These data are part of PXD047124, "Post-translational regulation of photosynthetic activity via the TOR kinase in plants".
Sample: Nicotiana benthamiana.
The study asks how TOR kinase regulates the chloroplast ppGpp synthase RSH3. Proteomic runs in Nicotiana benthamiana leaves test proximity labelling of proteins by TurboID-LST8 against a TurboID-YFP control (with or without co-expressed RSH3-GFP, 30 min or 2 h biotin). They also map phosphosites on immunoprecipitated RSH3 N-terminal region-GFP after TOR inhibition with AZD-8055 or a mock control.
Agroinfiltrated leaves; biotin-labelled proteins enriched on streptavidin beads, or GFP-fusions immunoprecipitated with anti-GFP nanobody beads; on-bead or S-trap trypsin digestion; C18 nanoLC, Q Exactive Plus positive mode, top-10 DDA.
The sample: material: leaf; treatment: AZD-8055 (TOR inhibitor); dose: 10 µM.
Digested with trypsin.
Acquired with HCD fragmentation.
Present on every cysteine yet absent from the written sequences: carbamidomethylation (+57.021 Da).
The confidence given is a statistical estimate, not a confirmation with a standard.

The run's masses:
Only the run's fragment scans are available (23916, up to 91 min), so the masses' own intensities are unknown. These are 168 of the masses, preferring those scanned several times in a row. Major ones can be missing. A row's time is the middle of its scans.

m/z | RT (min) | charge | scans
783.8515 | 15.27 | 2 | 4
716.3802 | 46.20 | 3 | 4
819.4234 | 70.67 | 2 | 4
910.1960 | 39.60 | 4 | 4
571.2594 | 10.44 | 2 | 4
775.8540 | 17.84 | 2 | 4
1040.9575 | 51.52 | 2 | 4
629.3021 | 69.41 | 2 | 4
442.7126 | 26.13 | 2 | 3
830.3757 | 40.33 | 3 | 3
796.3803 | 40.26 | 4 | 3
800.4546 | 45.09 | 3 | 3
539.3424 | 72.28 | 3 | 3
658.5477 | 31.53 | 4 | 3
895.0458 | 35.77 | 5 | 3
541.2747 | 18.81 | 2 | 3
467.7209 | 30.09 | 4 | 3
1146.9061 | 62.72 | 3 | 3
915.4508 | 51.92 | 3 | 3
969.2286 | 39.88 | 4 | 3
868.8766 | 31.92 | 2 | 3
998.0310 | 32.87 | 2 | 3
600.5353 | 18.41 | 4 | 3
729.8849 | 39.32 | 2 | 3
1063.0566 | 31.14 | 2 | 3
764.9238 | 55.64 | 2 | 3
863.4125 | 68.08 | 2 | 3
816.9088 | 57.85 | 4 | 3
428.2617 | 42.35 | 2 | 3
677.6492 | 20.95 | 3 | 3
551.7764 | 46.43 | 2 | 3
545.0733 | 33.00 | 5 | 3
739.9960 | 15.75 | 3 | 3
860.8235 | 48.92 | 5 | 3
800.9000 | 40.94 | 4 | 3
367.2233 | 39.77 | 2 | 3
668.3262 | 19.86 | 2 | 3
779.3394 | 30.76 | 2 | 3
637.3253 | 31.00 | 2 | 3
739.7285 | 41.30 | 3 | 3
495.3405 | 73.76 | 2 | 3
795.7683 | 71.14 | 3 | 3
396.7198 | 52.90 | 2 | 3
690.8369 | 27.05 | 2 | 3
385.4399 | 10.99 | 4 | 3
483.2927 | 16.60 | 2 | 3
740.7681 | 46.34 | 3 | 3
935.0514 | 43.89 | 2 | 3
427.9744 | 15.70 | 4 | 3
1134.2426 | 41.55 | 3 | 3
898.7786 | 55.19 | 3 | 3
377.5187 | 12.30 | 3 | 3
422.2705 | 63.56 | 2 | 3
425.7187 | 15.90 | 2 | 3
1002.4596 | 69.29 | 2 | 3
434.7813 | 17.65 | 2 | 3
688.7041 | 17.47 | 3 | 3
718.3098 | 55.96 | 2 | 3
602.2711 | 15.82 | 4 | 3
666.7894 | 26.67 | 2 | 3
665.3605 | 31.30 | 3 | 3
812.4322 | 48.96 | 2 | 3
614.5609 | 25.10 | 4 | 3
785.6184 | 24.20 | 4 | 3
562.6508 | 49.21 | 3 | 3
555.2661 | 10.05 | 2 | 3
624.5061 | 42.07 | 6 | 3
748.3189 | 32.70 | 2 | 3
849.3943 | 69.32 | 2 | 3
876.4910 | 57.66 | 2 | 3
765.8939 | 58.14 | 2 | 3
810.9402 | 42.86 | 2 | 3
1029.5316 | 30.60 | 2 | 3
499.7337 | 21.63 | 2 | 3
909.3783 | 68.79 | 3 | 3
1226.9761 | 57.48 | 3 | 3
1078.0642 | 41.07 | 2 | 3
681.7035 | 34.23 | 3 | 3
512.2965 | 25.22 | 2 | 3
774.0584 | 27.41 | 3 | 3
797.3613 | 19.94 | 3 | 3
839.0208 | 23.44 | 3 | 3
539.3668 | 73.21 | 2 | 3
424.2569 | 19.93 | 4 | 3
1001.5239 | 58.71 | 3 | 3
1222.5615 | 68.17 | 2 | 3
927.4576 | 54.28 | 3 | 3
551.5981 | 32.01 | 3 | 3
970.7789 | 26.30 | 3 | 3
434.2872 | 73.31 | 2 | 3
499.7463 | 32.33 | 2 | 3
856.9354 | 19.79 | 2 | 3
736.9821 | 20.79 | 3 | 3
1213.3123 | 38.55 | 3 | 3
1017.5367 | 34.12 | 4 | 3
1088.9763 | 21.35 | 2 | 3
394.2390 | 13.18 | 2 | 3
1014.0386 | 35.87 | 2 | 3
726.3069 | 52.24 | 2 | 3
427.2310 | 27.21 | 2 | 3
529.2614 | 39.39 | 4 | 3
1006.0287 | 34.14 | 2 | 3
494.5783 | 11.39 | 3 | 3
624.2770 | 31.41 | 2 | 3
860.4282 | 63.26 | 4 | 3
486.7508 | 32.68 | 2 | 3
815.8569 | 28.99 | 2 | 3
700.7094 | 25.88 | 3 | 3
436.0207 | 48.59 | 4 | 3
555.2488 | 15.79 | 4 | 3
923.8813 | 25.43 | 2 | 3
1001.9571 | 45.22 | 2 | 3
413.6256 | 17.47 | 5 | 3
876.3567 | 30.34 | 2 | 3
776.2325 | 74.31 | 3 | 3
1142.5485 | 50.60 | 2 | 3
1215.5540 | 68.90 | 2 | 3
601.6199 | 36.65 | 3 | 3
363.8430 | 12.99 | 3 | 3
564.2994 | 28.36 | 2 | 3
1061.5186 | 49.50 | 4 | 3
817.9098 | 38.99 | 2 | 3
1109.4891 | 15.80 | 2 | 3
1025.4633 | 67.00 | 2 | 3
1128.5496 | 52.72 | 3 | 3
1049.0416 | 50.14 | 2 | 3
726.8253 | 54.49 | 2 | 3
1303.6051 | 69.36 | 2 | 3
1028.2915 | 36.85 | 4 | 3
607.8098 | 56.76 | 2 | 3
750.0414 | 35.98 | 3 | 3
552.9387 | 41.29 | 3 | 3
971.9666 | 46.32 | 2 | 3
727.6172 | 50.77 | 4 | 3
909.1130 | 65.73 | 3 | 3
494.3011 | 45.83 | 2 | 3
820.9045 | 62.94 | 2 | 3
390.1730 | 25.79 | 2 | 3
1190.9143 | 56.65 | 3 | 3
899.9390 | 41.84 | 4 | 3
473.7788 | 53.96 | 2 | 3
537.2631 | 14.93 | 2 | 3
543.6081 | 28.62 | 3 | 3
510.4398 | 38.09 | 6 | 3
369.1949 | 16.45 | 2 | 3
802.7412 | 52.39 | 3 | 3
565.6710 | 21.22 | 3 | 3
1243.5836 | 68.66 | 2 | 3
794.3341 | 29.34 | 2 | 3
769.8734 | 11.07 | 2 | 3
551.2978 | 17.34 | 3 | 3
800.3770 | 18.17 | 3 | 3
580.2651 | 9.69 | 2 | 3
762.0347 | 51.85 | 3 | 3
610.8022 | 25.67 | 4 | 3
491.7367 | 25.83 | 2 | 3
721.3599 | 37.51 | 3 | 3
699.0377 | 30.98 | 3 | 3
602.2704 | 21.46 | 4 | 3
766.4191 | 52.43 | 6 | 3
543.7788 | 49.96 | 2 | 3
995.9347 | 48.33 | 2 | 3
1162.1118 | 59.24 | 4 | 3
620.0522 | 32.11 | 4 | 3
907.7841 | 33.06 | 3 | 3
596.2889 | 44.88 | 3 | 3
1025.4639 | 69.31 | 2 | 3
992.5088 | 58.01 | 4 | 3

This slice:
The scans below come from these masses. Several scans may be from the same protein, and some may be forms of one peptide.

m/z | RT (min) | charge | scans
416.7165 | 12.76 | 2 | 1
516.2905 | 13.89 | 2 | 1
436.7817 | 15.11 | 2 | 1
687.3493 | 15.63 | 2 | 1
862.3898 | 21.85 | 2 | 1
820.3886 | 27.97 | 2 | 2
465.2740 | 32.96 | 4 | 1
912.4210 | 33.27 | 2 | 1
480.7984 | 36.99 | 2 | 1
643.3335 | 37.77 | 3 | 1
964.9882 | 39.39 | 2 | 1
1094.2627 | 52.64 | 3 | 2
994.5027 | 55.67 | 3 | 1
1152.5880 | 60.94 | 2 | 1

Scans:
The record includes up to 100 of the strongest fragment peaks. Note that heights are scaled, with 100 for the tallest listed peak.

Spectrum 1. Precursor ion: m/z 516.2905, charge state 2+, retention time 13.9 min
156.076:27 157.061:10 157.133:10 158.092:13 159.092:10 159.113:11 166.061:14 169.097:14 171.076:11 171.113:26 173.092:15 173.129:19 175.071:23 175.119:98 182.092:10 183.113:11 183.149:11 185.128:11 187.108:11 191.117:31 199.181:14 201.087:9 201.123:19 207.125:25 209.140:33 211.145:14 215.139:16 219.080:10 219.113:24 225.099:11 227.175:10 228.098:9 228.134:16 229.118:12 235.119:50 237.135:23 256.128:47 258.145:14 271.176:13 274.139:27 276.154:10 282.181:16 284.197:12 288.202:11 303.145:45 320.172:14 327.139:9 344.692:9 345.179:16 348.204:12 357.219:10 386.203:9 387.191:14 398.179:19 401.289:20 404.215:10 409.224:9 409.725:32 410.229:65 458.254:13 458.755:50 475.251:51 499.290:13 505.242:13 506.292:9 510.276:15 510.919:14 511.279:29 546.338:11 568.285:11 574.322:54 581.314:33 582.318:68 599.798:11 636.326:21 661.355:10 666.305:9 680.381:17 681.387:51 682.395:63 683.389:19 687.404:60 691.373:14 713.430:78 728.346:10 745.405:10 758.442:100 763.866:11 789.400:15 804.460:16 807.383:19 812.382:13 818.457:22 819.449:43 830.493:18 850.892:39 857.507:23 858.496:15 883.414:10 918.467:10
Fragment ions:
276.154	y(2) +EK
404.215	y(3) +Q
475.251	y(4) +A
574.322	y(5) +V
687.404	y(6) +L
758.442	y(7) +A
857.507	y(8) +V
175.071	b(2) +SS
274.139	b(3) +V
345.179	b(4) +A
458.254	b(5) +L
258.145	y(2)-H2O
386.203	y(3)-H2O
387.191	y(3)-NH3
157.061	b(2)-H2O
256.128	b(3)-H2O
284.197	int(VAL)
First choice: SSVALVAQEK (prob. 0.99)

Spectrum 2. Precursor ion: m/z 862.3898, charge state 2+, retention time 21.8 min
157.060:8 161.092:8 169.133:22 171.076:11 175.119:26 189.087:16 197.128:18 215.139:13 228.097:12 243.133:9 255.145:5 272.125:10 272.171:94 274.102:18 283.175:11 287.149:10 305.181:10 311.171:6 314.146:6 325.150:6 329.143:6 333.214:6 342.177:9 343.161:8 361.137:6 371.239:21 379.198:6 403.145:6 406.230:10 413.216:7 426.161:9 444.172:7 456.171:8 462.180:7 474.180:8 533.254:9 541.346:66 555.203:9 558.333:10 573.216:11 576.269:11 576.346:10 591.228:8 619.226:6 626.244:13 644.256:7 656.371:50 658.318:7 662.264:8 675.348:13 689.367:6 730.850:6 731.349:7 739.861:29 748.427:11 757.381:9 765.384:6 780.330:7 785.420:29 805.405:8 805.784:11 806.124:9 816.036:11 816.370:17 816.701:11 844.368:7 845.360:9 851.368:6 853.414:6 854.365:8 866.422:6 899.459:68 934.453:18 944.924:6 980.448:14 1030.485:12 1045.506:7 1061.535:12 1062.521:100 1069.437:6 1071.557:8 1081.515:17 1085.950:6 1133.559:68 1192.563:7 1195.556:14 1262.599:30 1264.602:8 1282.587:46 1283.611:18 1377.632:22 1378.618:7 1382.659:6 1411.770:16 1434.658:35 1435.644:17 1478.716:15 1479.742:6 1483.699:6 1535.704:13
Fragment ions:
175.119	y(1) +R
272.171	y(2) +P
371.239	y(3) +V
541.346	y(5) +GL
656.371	y(6) +N[Deamidated]
785.420	y(7) +E
899.459	y(8) +N
1062.521	y(9) +Y
1133.559	y(10) +A
1262.599	y(11) +E
1377.632	y(12) +D
1434.658	y(13) +G
1535.704	y(14) +T
189.087	b(2) +TS
462.180	b(5) +TGD
591.228	b(6) +E
662.264	b(7) +A
255.145	y(2)-NH3
1045.506	y(9)-NH3
171.076	b(2)-H2O
272.125	b(3)-H2O
329.143	b(4)-H2O
444.172	b(5)-H2O
573.216	b(6)-H2O
644.256	b(7)-H2O
161.092	a(2)
169.133	int(VP-CO)
197.128	int(VP)
274.102	int(TGD)
361.137	int(STGD)
403.145	int(TGDE)
First choice: TSTGDEAYNEN[Deamidated]GLVPR (prob. 0.99)

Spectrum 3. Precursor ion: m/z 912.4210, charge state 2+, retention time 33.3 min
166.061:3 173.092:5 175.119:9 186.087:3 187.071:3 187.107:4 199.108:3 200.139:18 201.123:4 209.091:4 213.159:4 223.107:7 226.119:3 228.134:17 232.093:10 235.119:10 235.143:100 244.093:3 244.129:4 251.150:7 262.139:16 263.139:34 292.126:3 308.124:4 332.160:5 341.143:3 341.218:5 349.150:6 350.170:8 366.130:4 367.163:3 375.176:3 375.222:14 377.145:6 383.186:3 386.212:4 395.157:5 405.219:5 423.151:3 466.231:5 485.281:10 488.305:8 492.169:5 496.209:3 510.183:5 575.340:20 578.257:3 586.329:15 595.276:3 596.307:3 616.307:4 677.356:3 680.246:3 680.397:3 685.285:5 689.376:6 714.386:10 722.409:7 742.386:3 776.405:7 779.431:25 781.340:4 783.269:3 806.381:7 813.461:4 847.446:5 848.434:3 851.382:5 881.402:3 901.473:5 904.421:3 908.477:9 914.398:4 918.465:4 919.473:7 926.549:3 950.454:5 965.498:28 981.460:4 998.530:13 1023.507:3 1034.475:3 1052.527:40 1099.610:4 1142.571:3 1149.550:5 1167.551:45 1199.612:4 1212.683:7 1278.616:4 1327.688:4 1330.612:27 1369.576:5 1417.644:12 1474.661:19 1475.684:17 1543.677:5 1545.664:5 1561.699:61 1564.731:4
Fragment ions:
262.139	y(2) +DK
375.222	y(3) +L
488.305	y(4) +L
575.340	y(5) +S
722.409	y(6) +F
779.431	y(7) +G
908.477	y(8) +E
965.498	y(9) +G
1052.527	y(10) +S
1167.551	y(11) +D
1330.612	y(12) +Y
1417.644	y(13) +S
1474.661	y(14) +G
1561.699	y(15) +S
781.340	y(15)^2+
263.139	b(2) +YV
350.170	b(3) +S
244.129	y(2)-H2O
1149.550	y(11)-H2O
1543.677	y(15)-H2O
332.160	b(3)-H2O
235.143	a(2)
187.071	int(GE)
187.107	int(VS)
201.123	int(SL)
232.093	int(SGS)
244.093	int(GEG)
292.126	int(GFS)
308.124	int(GSY)
366.130	int(SYD)
395.157	int(SGSY)
423.151	int(GSYD)
First choice: YVSGSYDSGEGFSLLDK (prob. 0.99)

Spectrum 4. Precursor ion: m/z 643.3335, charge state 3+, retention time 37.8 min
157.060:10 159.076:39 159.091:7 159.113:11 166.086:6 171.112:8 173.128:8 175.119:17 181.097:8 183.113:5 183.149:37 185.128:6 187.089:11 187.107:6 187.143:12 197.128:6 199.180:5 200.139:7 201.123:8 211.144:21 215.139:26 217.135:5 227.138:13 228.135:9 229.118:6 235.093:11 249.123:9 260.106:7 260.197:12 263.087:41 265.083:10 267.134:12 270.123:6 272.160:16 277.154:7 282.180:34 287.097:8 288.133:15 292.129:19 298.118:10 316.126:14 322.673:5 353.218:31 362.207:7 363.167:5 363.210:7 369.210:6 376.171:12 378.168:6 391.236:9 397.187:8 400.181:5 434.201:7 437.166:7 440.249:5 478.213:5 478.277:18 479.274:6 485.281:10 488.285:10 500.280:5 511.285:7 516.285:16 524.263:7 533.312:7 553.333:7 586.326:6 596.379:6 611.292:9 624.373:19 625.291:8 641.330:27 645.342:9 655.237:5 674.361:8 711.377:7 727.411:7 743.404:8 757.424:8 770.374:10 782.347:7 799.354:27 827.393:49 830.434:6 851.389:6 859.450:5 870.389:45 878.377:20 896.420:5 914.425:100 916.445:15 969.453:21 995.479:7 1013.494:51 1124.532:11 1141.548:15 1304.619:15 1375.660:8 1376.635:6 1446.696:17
Fragment ions:
260.197	y(2) +IK
391.236	y(3) +M
641.330	y(5) +YS
770.374	y(6) +E
827.393	y(7) +G
914.425	y(8) +S
1013.494	y(9) +V
1141.548	y(10) +Q
1304.619	y(11) +Y
1375.660	y(12) +A
1446.696	y(13) +A
159.076	b(2) +SA
272.160	b(3) +L
369.210	b(4) +P
553.333	b(6) +IA
624.373	b(7) +A
896.420	y(8)-H2O
995.479	y(9)-H2O
1124.532	y(10)-NH3
596.379	a(7)
282.180	int(ALP)
353.218	int(PIAA)
363.167	int(AYQ)
434.201	int(AAYQ)
437.166	int(SGEY)
First choice: SALPIAAYQVSGEYSMIK (prob. 0.99)

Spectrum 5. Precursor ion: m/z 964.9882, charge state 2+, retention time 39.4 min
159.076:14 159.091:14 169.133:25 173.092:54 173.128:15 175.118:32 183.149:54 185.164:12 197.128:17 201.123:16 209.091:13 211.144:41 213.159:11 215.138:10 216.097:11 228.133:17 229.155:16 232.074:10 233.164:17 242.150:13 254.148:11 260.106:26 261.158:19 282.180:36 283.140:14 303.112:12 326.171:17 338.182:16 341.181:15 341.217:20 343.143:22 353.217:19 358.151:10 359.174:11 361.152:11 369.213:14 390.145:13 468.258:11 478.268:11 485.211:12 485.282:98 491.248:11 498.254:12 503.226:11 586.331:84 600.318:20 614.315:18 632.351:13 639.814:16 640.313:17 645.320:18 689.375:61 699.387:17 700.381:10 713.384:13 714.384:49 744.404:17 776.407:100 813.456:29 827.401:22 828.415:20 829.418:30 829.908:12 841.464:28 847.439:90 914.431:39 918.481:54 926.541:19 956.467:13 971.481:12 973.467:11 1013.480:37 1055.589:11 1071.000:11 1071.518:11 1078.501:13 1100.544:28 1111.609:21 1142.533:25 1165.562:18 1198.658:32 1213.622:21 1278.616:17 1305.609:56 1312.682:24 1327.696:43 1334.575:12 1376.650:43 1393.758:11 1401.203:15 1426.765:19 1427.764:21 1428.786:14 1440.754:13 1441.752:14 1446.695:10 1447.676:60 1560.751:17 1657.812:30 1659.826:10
Compared with scan 4, the neutral mass is about 0.98 Da heavier. The peaks in common include scan 4's b(2), b(4), y(7), y(8) and y(9). Moved by the same mass: that scan's y(10) to 1142.533, y(11) to 1305.609, y(12) to 1376.650, y(13) to 1447.676.
Fragment ions:
478.268	y(4)
827.401	y(7) +GEY
914.431	y(8) +S
1013.480	y(9) +V
1142.533	y(10) +Q[Deamidated]
1305.609	y(11) +Y
1376.650	y(12) +A
1447.676	y(13) +A
1560.751	y(14) +I
1657.812	y(15) +P
829.418	y(15)^2+
159.076	b(2) +SA
369.213	b(4) +LP
498.254	y(9)-H2O^2+
254.148	b(3)-H2O
341.217	a(4)
956.467	parent-NH3^2+
First choice: SALPIAAYQ[Deamidated]VSGEYSMIK (prob. 0.99)

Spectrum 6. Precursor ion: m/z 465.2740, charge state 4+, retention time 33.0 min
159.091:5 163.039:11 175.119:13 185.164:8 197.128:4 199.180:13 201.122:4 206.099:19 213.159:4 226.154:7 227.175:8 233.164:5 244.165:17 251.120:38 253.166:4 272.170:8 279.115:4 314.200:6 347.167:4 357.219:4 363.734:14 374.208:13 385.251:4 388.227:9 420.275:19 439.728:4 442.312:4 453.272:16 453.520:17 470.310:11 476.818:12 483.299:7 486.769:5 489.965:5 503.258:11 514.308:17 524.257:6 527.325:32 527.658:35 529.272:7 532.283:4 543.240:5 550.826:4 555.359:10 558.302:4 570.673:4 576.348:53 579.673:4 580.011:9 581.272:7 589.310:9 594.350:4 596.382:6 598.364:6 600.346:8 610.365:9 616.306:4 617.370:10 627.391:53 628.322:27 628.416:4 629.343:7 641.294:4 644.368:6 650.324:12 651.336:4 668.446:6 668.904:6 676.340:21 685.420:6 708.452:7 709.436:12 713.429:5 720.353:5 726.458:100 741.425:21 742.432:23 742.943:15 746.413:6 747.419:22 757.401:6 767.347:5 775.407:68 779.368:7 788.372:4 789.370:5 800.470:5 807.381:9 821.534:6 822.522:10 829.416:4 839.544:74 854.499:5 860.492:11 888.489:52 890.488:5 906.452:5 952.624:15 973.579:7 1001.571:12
Fragment ions:
244.165	y(2) +PK
514.308	y(4) +RN
627.391	y(5) +L
314.200	y(5)^2+
726.458	y(6) +V
363.734	y(6)^2+
839.544	y(7) +I
420.275	y(7)^2+
952.624	y(8) +I
476.818	y(8)^2+
527.325	y(14)^3+
576.348	y(15)^3+ +F
279.115	b(2) +MF
720.353	b(6)
807.381	b(7) +S
906.452	b(8) +V
226.154	y(2)-H2O
610.365	y(5)-NH3
709.436	y(6)-NH3
822.522	y(7)-NH3
789.370	b(7)-H2O
558.302	b(10)-NH3^2+
742.432	b(13)-NH3^2+
251.120	a(2)
185.164	int(VI-CO)
199.180	int(II-CO)
213.159	int(VI)
227.175	int(II)
483.299	int(VLRN)
527.658	y(14)^3+ isotope
First choice: MFLRGDSVIIVLRNPK (prob. 0.99)

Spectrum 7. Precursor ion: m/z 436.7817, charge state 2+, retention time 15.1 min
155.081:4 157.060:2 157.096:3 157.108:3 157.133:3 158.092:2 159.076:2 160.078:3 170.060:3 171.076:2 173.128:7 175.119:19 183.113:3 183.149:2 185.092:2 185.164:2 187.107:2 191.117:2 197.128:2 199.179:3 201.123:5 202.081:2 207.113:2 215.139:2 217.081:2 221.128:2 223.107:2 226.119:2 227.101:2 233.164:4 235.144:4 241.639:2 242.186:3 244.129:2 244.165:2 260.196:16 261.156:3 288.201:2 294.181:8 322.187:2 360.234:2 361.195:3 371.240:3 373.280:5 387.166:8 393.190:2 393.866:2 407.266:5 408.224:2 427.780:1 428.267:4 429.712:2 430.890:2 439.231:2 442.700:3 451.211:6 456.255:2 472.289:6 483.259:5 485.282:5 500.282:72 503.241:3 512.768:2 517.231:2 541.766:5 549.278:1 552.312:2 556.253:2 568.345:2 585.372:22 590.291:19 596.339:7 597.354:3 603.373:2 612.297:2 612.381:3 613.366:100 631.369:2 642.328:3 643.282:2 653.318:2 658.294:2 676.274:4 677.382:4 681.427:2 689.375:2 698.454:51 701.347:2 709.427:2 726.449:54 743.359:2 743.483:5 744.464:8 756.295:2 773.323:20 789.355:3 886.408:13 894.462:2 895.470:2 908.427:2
Fragment ions:
260.196	y(2) +LK
373.280	y(3) +L
603.373	y(5) +TE
371.240	b(3) +RIT
500.282	b(4) +E
613.366	b(5) +L
726.449	b(6) +L
242.186	y(2)-H2O
483.259	b(4)-NH3
241.639	b(4)-H2O^2+
596.339	b(5)-NH3
709.427	b(6)-NH3
472.289	a(4)
585.372	a(5)
698.454	a(6)
427.780	parent-H2O^2+
428.267	parent-NH3^2+
197.128	int(IT-H2O)
215.139	int(IT)
First choice: RITELLK (prob. 0.90)

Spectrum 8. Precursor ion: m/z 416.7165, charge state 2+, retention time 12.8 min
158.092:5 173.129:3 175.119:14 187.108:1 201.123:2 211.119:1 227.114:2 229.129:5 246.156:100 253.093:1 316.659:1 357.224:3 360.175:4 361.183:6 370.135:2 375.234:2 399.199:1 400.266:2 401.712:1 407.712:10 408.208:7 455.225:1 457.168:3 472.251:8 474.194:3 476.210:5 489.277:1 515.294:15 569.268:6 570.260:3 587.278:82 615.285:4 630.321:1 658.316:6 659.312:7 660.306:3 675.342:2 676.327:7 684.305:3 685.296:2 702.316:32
Fragment ions:
175.119	y(1) +R
246.156	y(2) +A
361.183	y(3) +D
476.210	y(4) +D
676.327	y(6) +SI
357.224	b(3) +RSI
472.251	b(4) +D
587.278	b(5) +D
658.316	b(6) +A
158.092	y(1)-NH3
229.129	y(2)-NH3
227.114	b(2)-NH3
455.225	b(4)-NH3
569.268	b(5)-H2O
630.321	a(6)
407.712	parent-H2O^2+
408.208	parent-NH3^2+
173.129	int(SI-CO)
201.123	int(SI)
First choice: RSIDDAR (prob. 0.99)

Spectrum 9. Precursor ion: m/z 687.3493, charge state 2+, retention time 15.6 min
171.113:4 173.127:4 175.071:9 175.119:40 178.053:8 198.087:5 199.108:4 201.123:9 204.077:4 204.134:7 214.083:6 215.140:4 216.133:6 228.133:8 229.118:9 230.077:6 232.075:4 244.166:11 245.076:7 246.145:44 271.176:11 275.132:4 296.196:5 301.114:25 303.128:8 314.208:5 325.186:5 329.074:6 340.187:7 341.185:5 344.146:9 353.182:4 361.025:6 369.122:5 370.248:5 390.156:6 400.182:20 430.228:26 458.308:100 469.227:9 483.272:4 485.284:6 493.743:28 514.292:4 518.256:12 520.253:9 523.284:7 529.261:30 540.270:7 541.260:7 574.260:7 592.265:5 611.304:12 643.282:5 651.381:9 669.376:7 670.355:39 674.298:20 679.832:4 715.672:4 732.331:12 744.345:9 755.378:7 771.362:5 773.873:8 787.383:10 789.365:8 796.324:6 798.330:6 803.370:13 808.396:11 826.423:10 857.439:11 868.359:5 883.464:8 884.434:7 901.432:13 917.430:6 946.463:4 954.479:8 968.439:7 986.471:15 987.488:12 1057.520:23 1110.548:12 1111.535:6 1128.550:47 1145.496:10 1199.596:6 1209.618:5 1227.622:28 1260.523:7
Fragment ions:
246.145	y(2) +VQ
175.071	b(2) +SS
303.128	b(4) +GA
390.156	b(5) +S
518.256	b(6) +K
744.345	b(8) +PE
857.439	b(9) +I
986.471	b(10) +E
493.743	b(10)^2+
1057.520	b(11) +A
529.261	b(11)^2+
1128.550	b(12) +A
1227.622	b(13) +V
228.133	y(2)-H2O
229.118	y(2)-NH3
214.083	b(3)-H2O
520.253	b(11)-H2O^2+
1110.548	b(12)-H2O
1111.535	b(12)-NH3
1209.618	b(13)-H2O
275.132	a(4)
340.187	int(PEI)
469.227	int(PEIE)
540.270	int(PEIEA)
611.304	int(PEIEAA)
First choice: SSGASKPEIEAAVQ (prob. 0.99)

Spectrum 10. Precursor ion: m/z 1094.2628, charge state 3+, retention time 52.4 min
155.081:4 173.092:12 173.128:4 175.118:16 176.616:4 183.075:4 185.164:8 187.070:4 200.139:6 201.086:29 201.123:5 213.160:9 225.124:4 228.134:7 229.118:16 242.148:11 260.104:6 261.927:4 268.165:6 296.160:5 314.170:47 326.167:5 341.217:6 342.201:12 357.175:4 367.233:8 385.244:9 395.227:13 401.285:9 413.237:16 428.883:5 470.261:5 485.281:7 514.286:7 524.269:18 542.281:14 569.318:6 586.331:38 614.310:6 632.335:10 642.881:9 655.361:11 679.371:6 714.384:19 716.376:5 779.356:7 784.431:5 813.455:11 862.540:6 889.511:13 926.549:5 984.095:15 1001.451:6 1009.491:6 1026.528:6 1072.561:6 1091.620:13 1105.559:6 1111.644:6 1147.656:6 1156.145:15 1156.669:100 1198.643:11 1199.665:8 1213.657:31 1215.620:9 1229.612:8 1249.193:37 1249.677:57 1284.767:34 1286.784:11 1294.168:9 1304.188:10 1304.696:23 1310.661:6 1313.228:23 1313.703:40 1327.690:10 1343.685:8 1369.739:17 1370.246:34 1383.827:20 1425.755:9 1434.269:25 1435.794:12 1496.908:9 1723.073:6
Fragment ions:
175.118	y(1) +R
401.285	y(3) +II
889.511	y(7)
1156.669	y(10) +PGL
1284.767	y(11) +K
642.881	y(11)^2+
1383.827	y(12) +V
1496.908	y(13) +L
1723.073	y(15) +IL
1091.620	y(20)^2+
1156.145	y(21)^2+ +E
1213.657	y(22)^2+ +D
1369.739	y(25)^2+ +LQA
1434.269	y(26)^2+ +E
201.086	b(2) +EA
314.170	b(3) +L
413.237	b(4) +V
542.281	b(5) +E
655.361	b(6) +L
1304.188	y(24)-H2O^2+
1304.696	y(24)-NH3^2+
1425.755	y(26)-NH3^2+
183.075	b(2)-H2O
296.160	b(3)-H2O
395.227	b(4)-H2O
524.269	b(5)-H2O
173.092	a(2)
385.244	a(4)
514.286	a(5)
155.081	int(PG)
185.164	int(LV-CO)
187.070	int(AD)
201.123	int(VE-CO)
213.160	int(LV)
229.118	int(VE)
242.148	int(LQ)
268.165	int(PGL)
342.201	int(LVE)
357.175	int(GADI)
470.261	int(VELQ)
1370.246	y(25)^2+ isotope
First choice: EALVELQADESEGADILLVKPGLPYLDIIR at M+1 (prob. 0.98)

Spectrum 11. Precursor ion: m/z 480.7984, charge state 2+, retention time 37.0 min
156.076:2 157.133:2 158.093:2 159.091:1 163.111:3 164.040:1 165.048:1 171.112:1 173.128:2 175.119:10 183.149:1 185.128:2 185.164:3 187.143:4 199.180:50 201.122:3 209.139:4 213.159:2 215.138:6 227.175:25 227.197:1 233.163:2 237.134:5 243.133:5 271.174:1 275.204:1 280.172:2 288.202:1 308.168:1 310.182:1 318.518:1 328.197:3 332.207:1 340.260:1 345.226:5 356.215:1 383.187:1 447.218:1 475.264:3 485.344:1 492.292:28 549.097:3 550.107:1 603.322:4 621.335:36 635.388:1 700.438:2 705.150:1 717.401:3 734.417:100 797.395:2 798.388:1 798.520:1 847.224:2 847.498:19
Fragment ions:
175.119	y(1) +R
288.202	y(2) +L
345.226	y(3) +G
492.292	y(4) +F
621.335	y(5) +E
734.417	y(6) +L
847.498	y(7) +L
227.175	b(2) +IL
340.260	b(3) +L
158.093	y(1)-NH3
271.174	y(2)-NH3
328.197	y(3)-NH3
475.264	y(4)-NH3
603.322	y(5)-H2O
199.180	a(2)
171.112	int(GL)
215.138	int(LE-CO)
243.133	int(LE)
356.215	int(LLE)
First choice: ILLEFGLR (prob. 0.50) / LLLEFGLR (prob. 0.50)
Leucine and isoleucine cannot be told apart here.

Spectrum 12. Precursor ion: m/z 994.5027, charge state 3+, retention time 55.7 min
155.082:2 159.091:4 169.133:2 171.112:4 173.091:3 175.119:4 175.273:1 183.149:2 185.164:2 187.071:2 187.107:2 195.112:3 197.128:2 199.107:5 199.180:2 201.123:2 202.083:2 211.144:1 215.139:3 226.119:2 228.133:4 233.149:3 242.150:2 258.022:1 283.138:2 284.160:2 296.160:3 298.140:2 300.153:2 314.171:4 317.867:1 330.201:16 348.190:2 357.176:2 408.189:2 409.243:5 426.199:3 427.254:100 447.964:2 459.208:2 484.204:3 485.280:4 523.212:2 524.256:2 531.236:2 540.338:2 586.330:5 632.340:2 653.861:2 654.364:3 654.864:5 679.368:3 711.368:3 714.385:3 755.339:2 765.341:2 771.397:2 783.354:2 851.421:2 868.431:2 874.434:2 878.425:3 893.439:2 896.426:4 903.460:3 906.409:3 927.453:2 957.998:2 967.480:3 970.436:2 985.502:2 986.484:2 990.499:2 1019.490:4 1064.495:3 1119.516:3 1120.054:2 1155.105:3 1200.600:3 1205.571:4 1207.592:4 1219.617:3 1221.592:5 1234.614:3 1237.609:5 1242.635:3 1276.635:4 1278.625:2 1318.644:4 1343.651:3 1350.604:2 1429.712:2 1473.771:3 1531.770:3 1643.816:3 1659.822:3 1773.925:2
Fragment ions:
233.149	y(2) +TL
330.201	y(3) +P
427.254	y(4) +P
540.338	y(5) +I
155.082	b(2) +GP
226.119	b(3) +A
426.199	b(5) +EA
783.354	b(8) +DEL
896.426	b(9) +L
1237.609	b(12) +QNV
1221.592	b(22)^2+
215.139	y(2)-H2O
409.243	y(4)-H2O
408.189	b(5)-H2O
523.212	b(6)-H2O
765.341	b(8)-H2O
878.425	b(9)-H2O
1276.635	b(13)-H2O
1120.054	b(21)-NH3^2+
171.112	int(PT-CO)
183.149	int(IP-CO)
187.071	int(AD)
195.112	int(PP)
199.107	int(PT)
211.144	int(IP)
228.133	int(VQ)
242.150	int(LQ)
296.160	int(PPT)
298.140	int(PAE)
484.204	int(PAEAD)
159.091	Imm-W
First choice: GPAEADELLQNVGYVQTHGYIWIPPTL (prob. 0.90)

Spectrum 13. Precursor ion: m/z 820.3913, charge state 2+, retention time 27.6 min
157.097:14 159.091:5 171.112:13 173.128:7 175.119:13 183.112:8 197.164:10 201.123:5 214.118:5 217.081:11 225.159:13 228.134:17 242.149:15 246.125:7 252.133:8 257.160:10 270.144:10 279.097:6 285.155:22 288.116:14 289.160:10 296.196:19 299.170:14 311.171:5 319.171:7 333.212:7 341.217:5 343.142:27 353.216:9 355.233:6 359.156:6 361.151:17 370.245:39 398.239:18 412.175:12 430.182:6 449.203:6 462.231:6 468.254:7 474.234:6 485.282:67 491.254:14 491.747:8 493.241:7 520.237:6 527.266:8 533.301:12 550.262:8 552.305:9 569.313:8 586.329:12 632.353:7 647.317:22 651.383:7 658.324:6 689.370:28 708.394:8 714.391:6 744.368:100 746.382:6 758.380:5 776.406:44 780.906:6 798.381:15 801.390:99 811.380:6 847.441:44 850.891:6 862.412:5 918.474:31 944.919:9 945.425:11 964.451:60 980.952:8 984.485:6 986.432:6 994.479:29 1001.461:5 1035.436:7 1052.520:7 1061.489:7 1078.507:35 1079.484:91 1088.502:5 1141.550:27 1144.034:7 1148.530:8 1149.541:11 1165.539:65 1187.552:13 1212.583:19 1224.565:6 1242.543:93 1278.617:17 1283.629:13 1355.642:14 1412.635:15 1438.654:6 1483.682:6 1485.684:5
Fragment ions:
333.212	y(3) +SVK
493.241	y(4) +C
550.262	y(5) +G
647.317	y(6) +P
744.368	y(7) +P
801.390	y(8) +G
964.451	y(9) +Y
1079.484	y(10) +D
1242.543	y(11) +Y
1412.635	y(13) +GL
1483.682	y(14) +A
157.097	b(2) +GV
228.134	b(3) +A
285.155	b(4) +G
398.239	b(5) +L
658.324	b(7)-H2O
257.160	a(4)
370.245	a(5)
811.380	parent-H2O^2+
242.149	int(AGL)
252.133	int(GPP)
341.217	int(VAGL)
449.203	int(GLYD)
First choice: GVAGLYDYGPPGCSVK (prob. 0.99)

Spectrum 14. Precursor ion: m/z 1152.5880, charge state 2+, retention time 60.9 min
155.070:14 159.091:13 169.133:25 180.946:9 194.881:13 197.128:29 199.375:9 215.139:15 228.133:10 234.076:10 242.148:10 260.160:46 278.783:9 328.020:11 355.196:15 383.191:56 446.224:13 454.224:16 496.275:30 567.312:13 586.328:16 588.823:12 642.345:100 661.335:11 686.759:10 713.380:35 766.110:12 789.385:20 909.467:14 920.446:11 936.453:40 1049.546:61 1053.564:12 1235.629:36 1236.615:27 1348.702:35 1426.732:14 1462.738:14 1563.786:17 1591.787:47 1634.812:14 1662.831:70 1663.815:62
Fragment ions:
260.160	y(2) +LQ
446.224	y(4) +GE
642.345	y(6) +PV
713.380	y(7) +A
789.385	b(6)
936.453	b(7) +F
1049.546	b(8) +L
1235.629	b(9) +W
1348.702	b(10) +L
1462.738	b(11) +N
1591.787	b(12) +E
1662.831	b(13) +A
242.148	y(2)-H2O
1634.812	y(14)-H2O
1563.786	a(12)
169.133	int(PV-CO)
197.128	int(PV)
228.133	int(LN)
383.191	int(PVGE)
496.275	int(PVGEL)
159.091	Imm-W
First choice: LYDFIHFLWLNEAPVGELQ (prob. 0.99)

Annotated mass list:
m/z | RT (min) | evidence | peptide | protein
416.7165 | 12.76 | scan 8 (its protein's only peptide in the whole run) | RSIDDAR | Pentatricopeptide repeat-containing protein At3g58590 (A0A1U7XUE7) (rests on one peptide)
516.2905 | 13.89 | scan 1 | SSVALVAQEK | glycine--tRNA ligase (A0A1U7XSA6)
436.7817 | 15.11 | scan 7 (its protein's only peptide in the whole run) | RITELLK | 60S ribosomal protein L36 (A0A1U7W0G4) (rests on one peptide)
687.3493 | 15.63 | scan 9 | SSGASKPEIEAAVQ | glycine--tRNA ligase (A0A1U7XSA6)
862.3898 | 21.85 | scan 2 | TSTGDEAYNEN[Deamidated]GLVPR | Delta-aminolevulinic acid dehydratase (A0A1U7X7J1)
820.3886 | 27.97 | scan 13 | GVAGLYDYGPPGCSVK | glycine--tRNA ligase (A0A1U7XSA6)
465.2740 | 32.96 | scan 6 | MFLRGDSVIIVLRNPK | Small nuclear ribonucleoprotein Sm D2 (A0A1S4C4P7)
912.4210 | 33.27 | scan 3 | YVSGSYDSGEGFSLLDK | NbG6PDH-Cyto
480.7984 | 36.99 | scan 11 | ILLEFGLR (I or L uncertain) | Nicotinate phosphoribosyltransferase (A0A1U7UXA6)
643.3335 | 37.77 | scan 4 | SALPIAAYQVSGEYSMIK | Delta-aminolevulinic acid dehydratase (A0A1U7X7J1)
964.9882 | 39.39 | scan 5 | SALPIAAYQ[Deamidated]VSGEYSMIK | Delta-aminolevulinic acid dehydratase (A0A1U7X7J1)
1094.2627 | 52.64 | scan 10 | EALVELQADESEGADILLVKPGLPYLDIIR at M+1 | Delta-aminolevulinic acid dehydratase (A0A1U7X7J1)
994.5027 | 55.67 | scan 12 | GPAEADELLQNVGYVQTHGYIWIPPTL | NbG6PDH-Cyto
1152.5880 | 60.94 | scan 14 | LYDFIHFLWLNEAPVGELQ | Nicotinate phosphoribosyltransferase (A0A1U7UXA6)

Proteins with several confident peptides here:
- Scans 1, 9 and 13: 3 peptides of glycine--tRNA ligase (LOC104240647, A0A1U7XSA6, Nicotiana sylvestris). These scans cover residues 71-84, 138-153 and 472-481 of its 728 residues.
- Scans 2, 4, 5 and 10: 3 peptides of Delta-aminolevulinic acid dehydratase (LOC104235927, A0A1U7X7J1, Nicotiana sylvestris). These scans cover residues 188-203, 332-361 and 367-384 of its 430 residues.
- Scans 3 and 12: 2 peptides of Glucose-6-phosphate 1-dehydrogenase (NbG6PDH-Cyto, F2Z9R1, Nicotiana benthamiana). These scans cover residues 106-122 and 485-511 of its 511 residues.
- Scans 11 and 14: 2 peptides of Nicotinate phosphoribosyltransferase (LOC104212996, A0A1U7UXA6, Nicotiana sylvestris). These scans cover residues 176-183 and 552-570 of its 570 residues.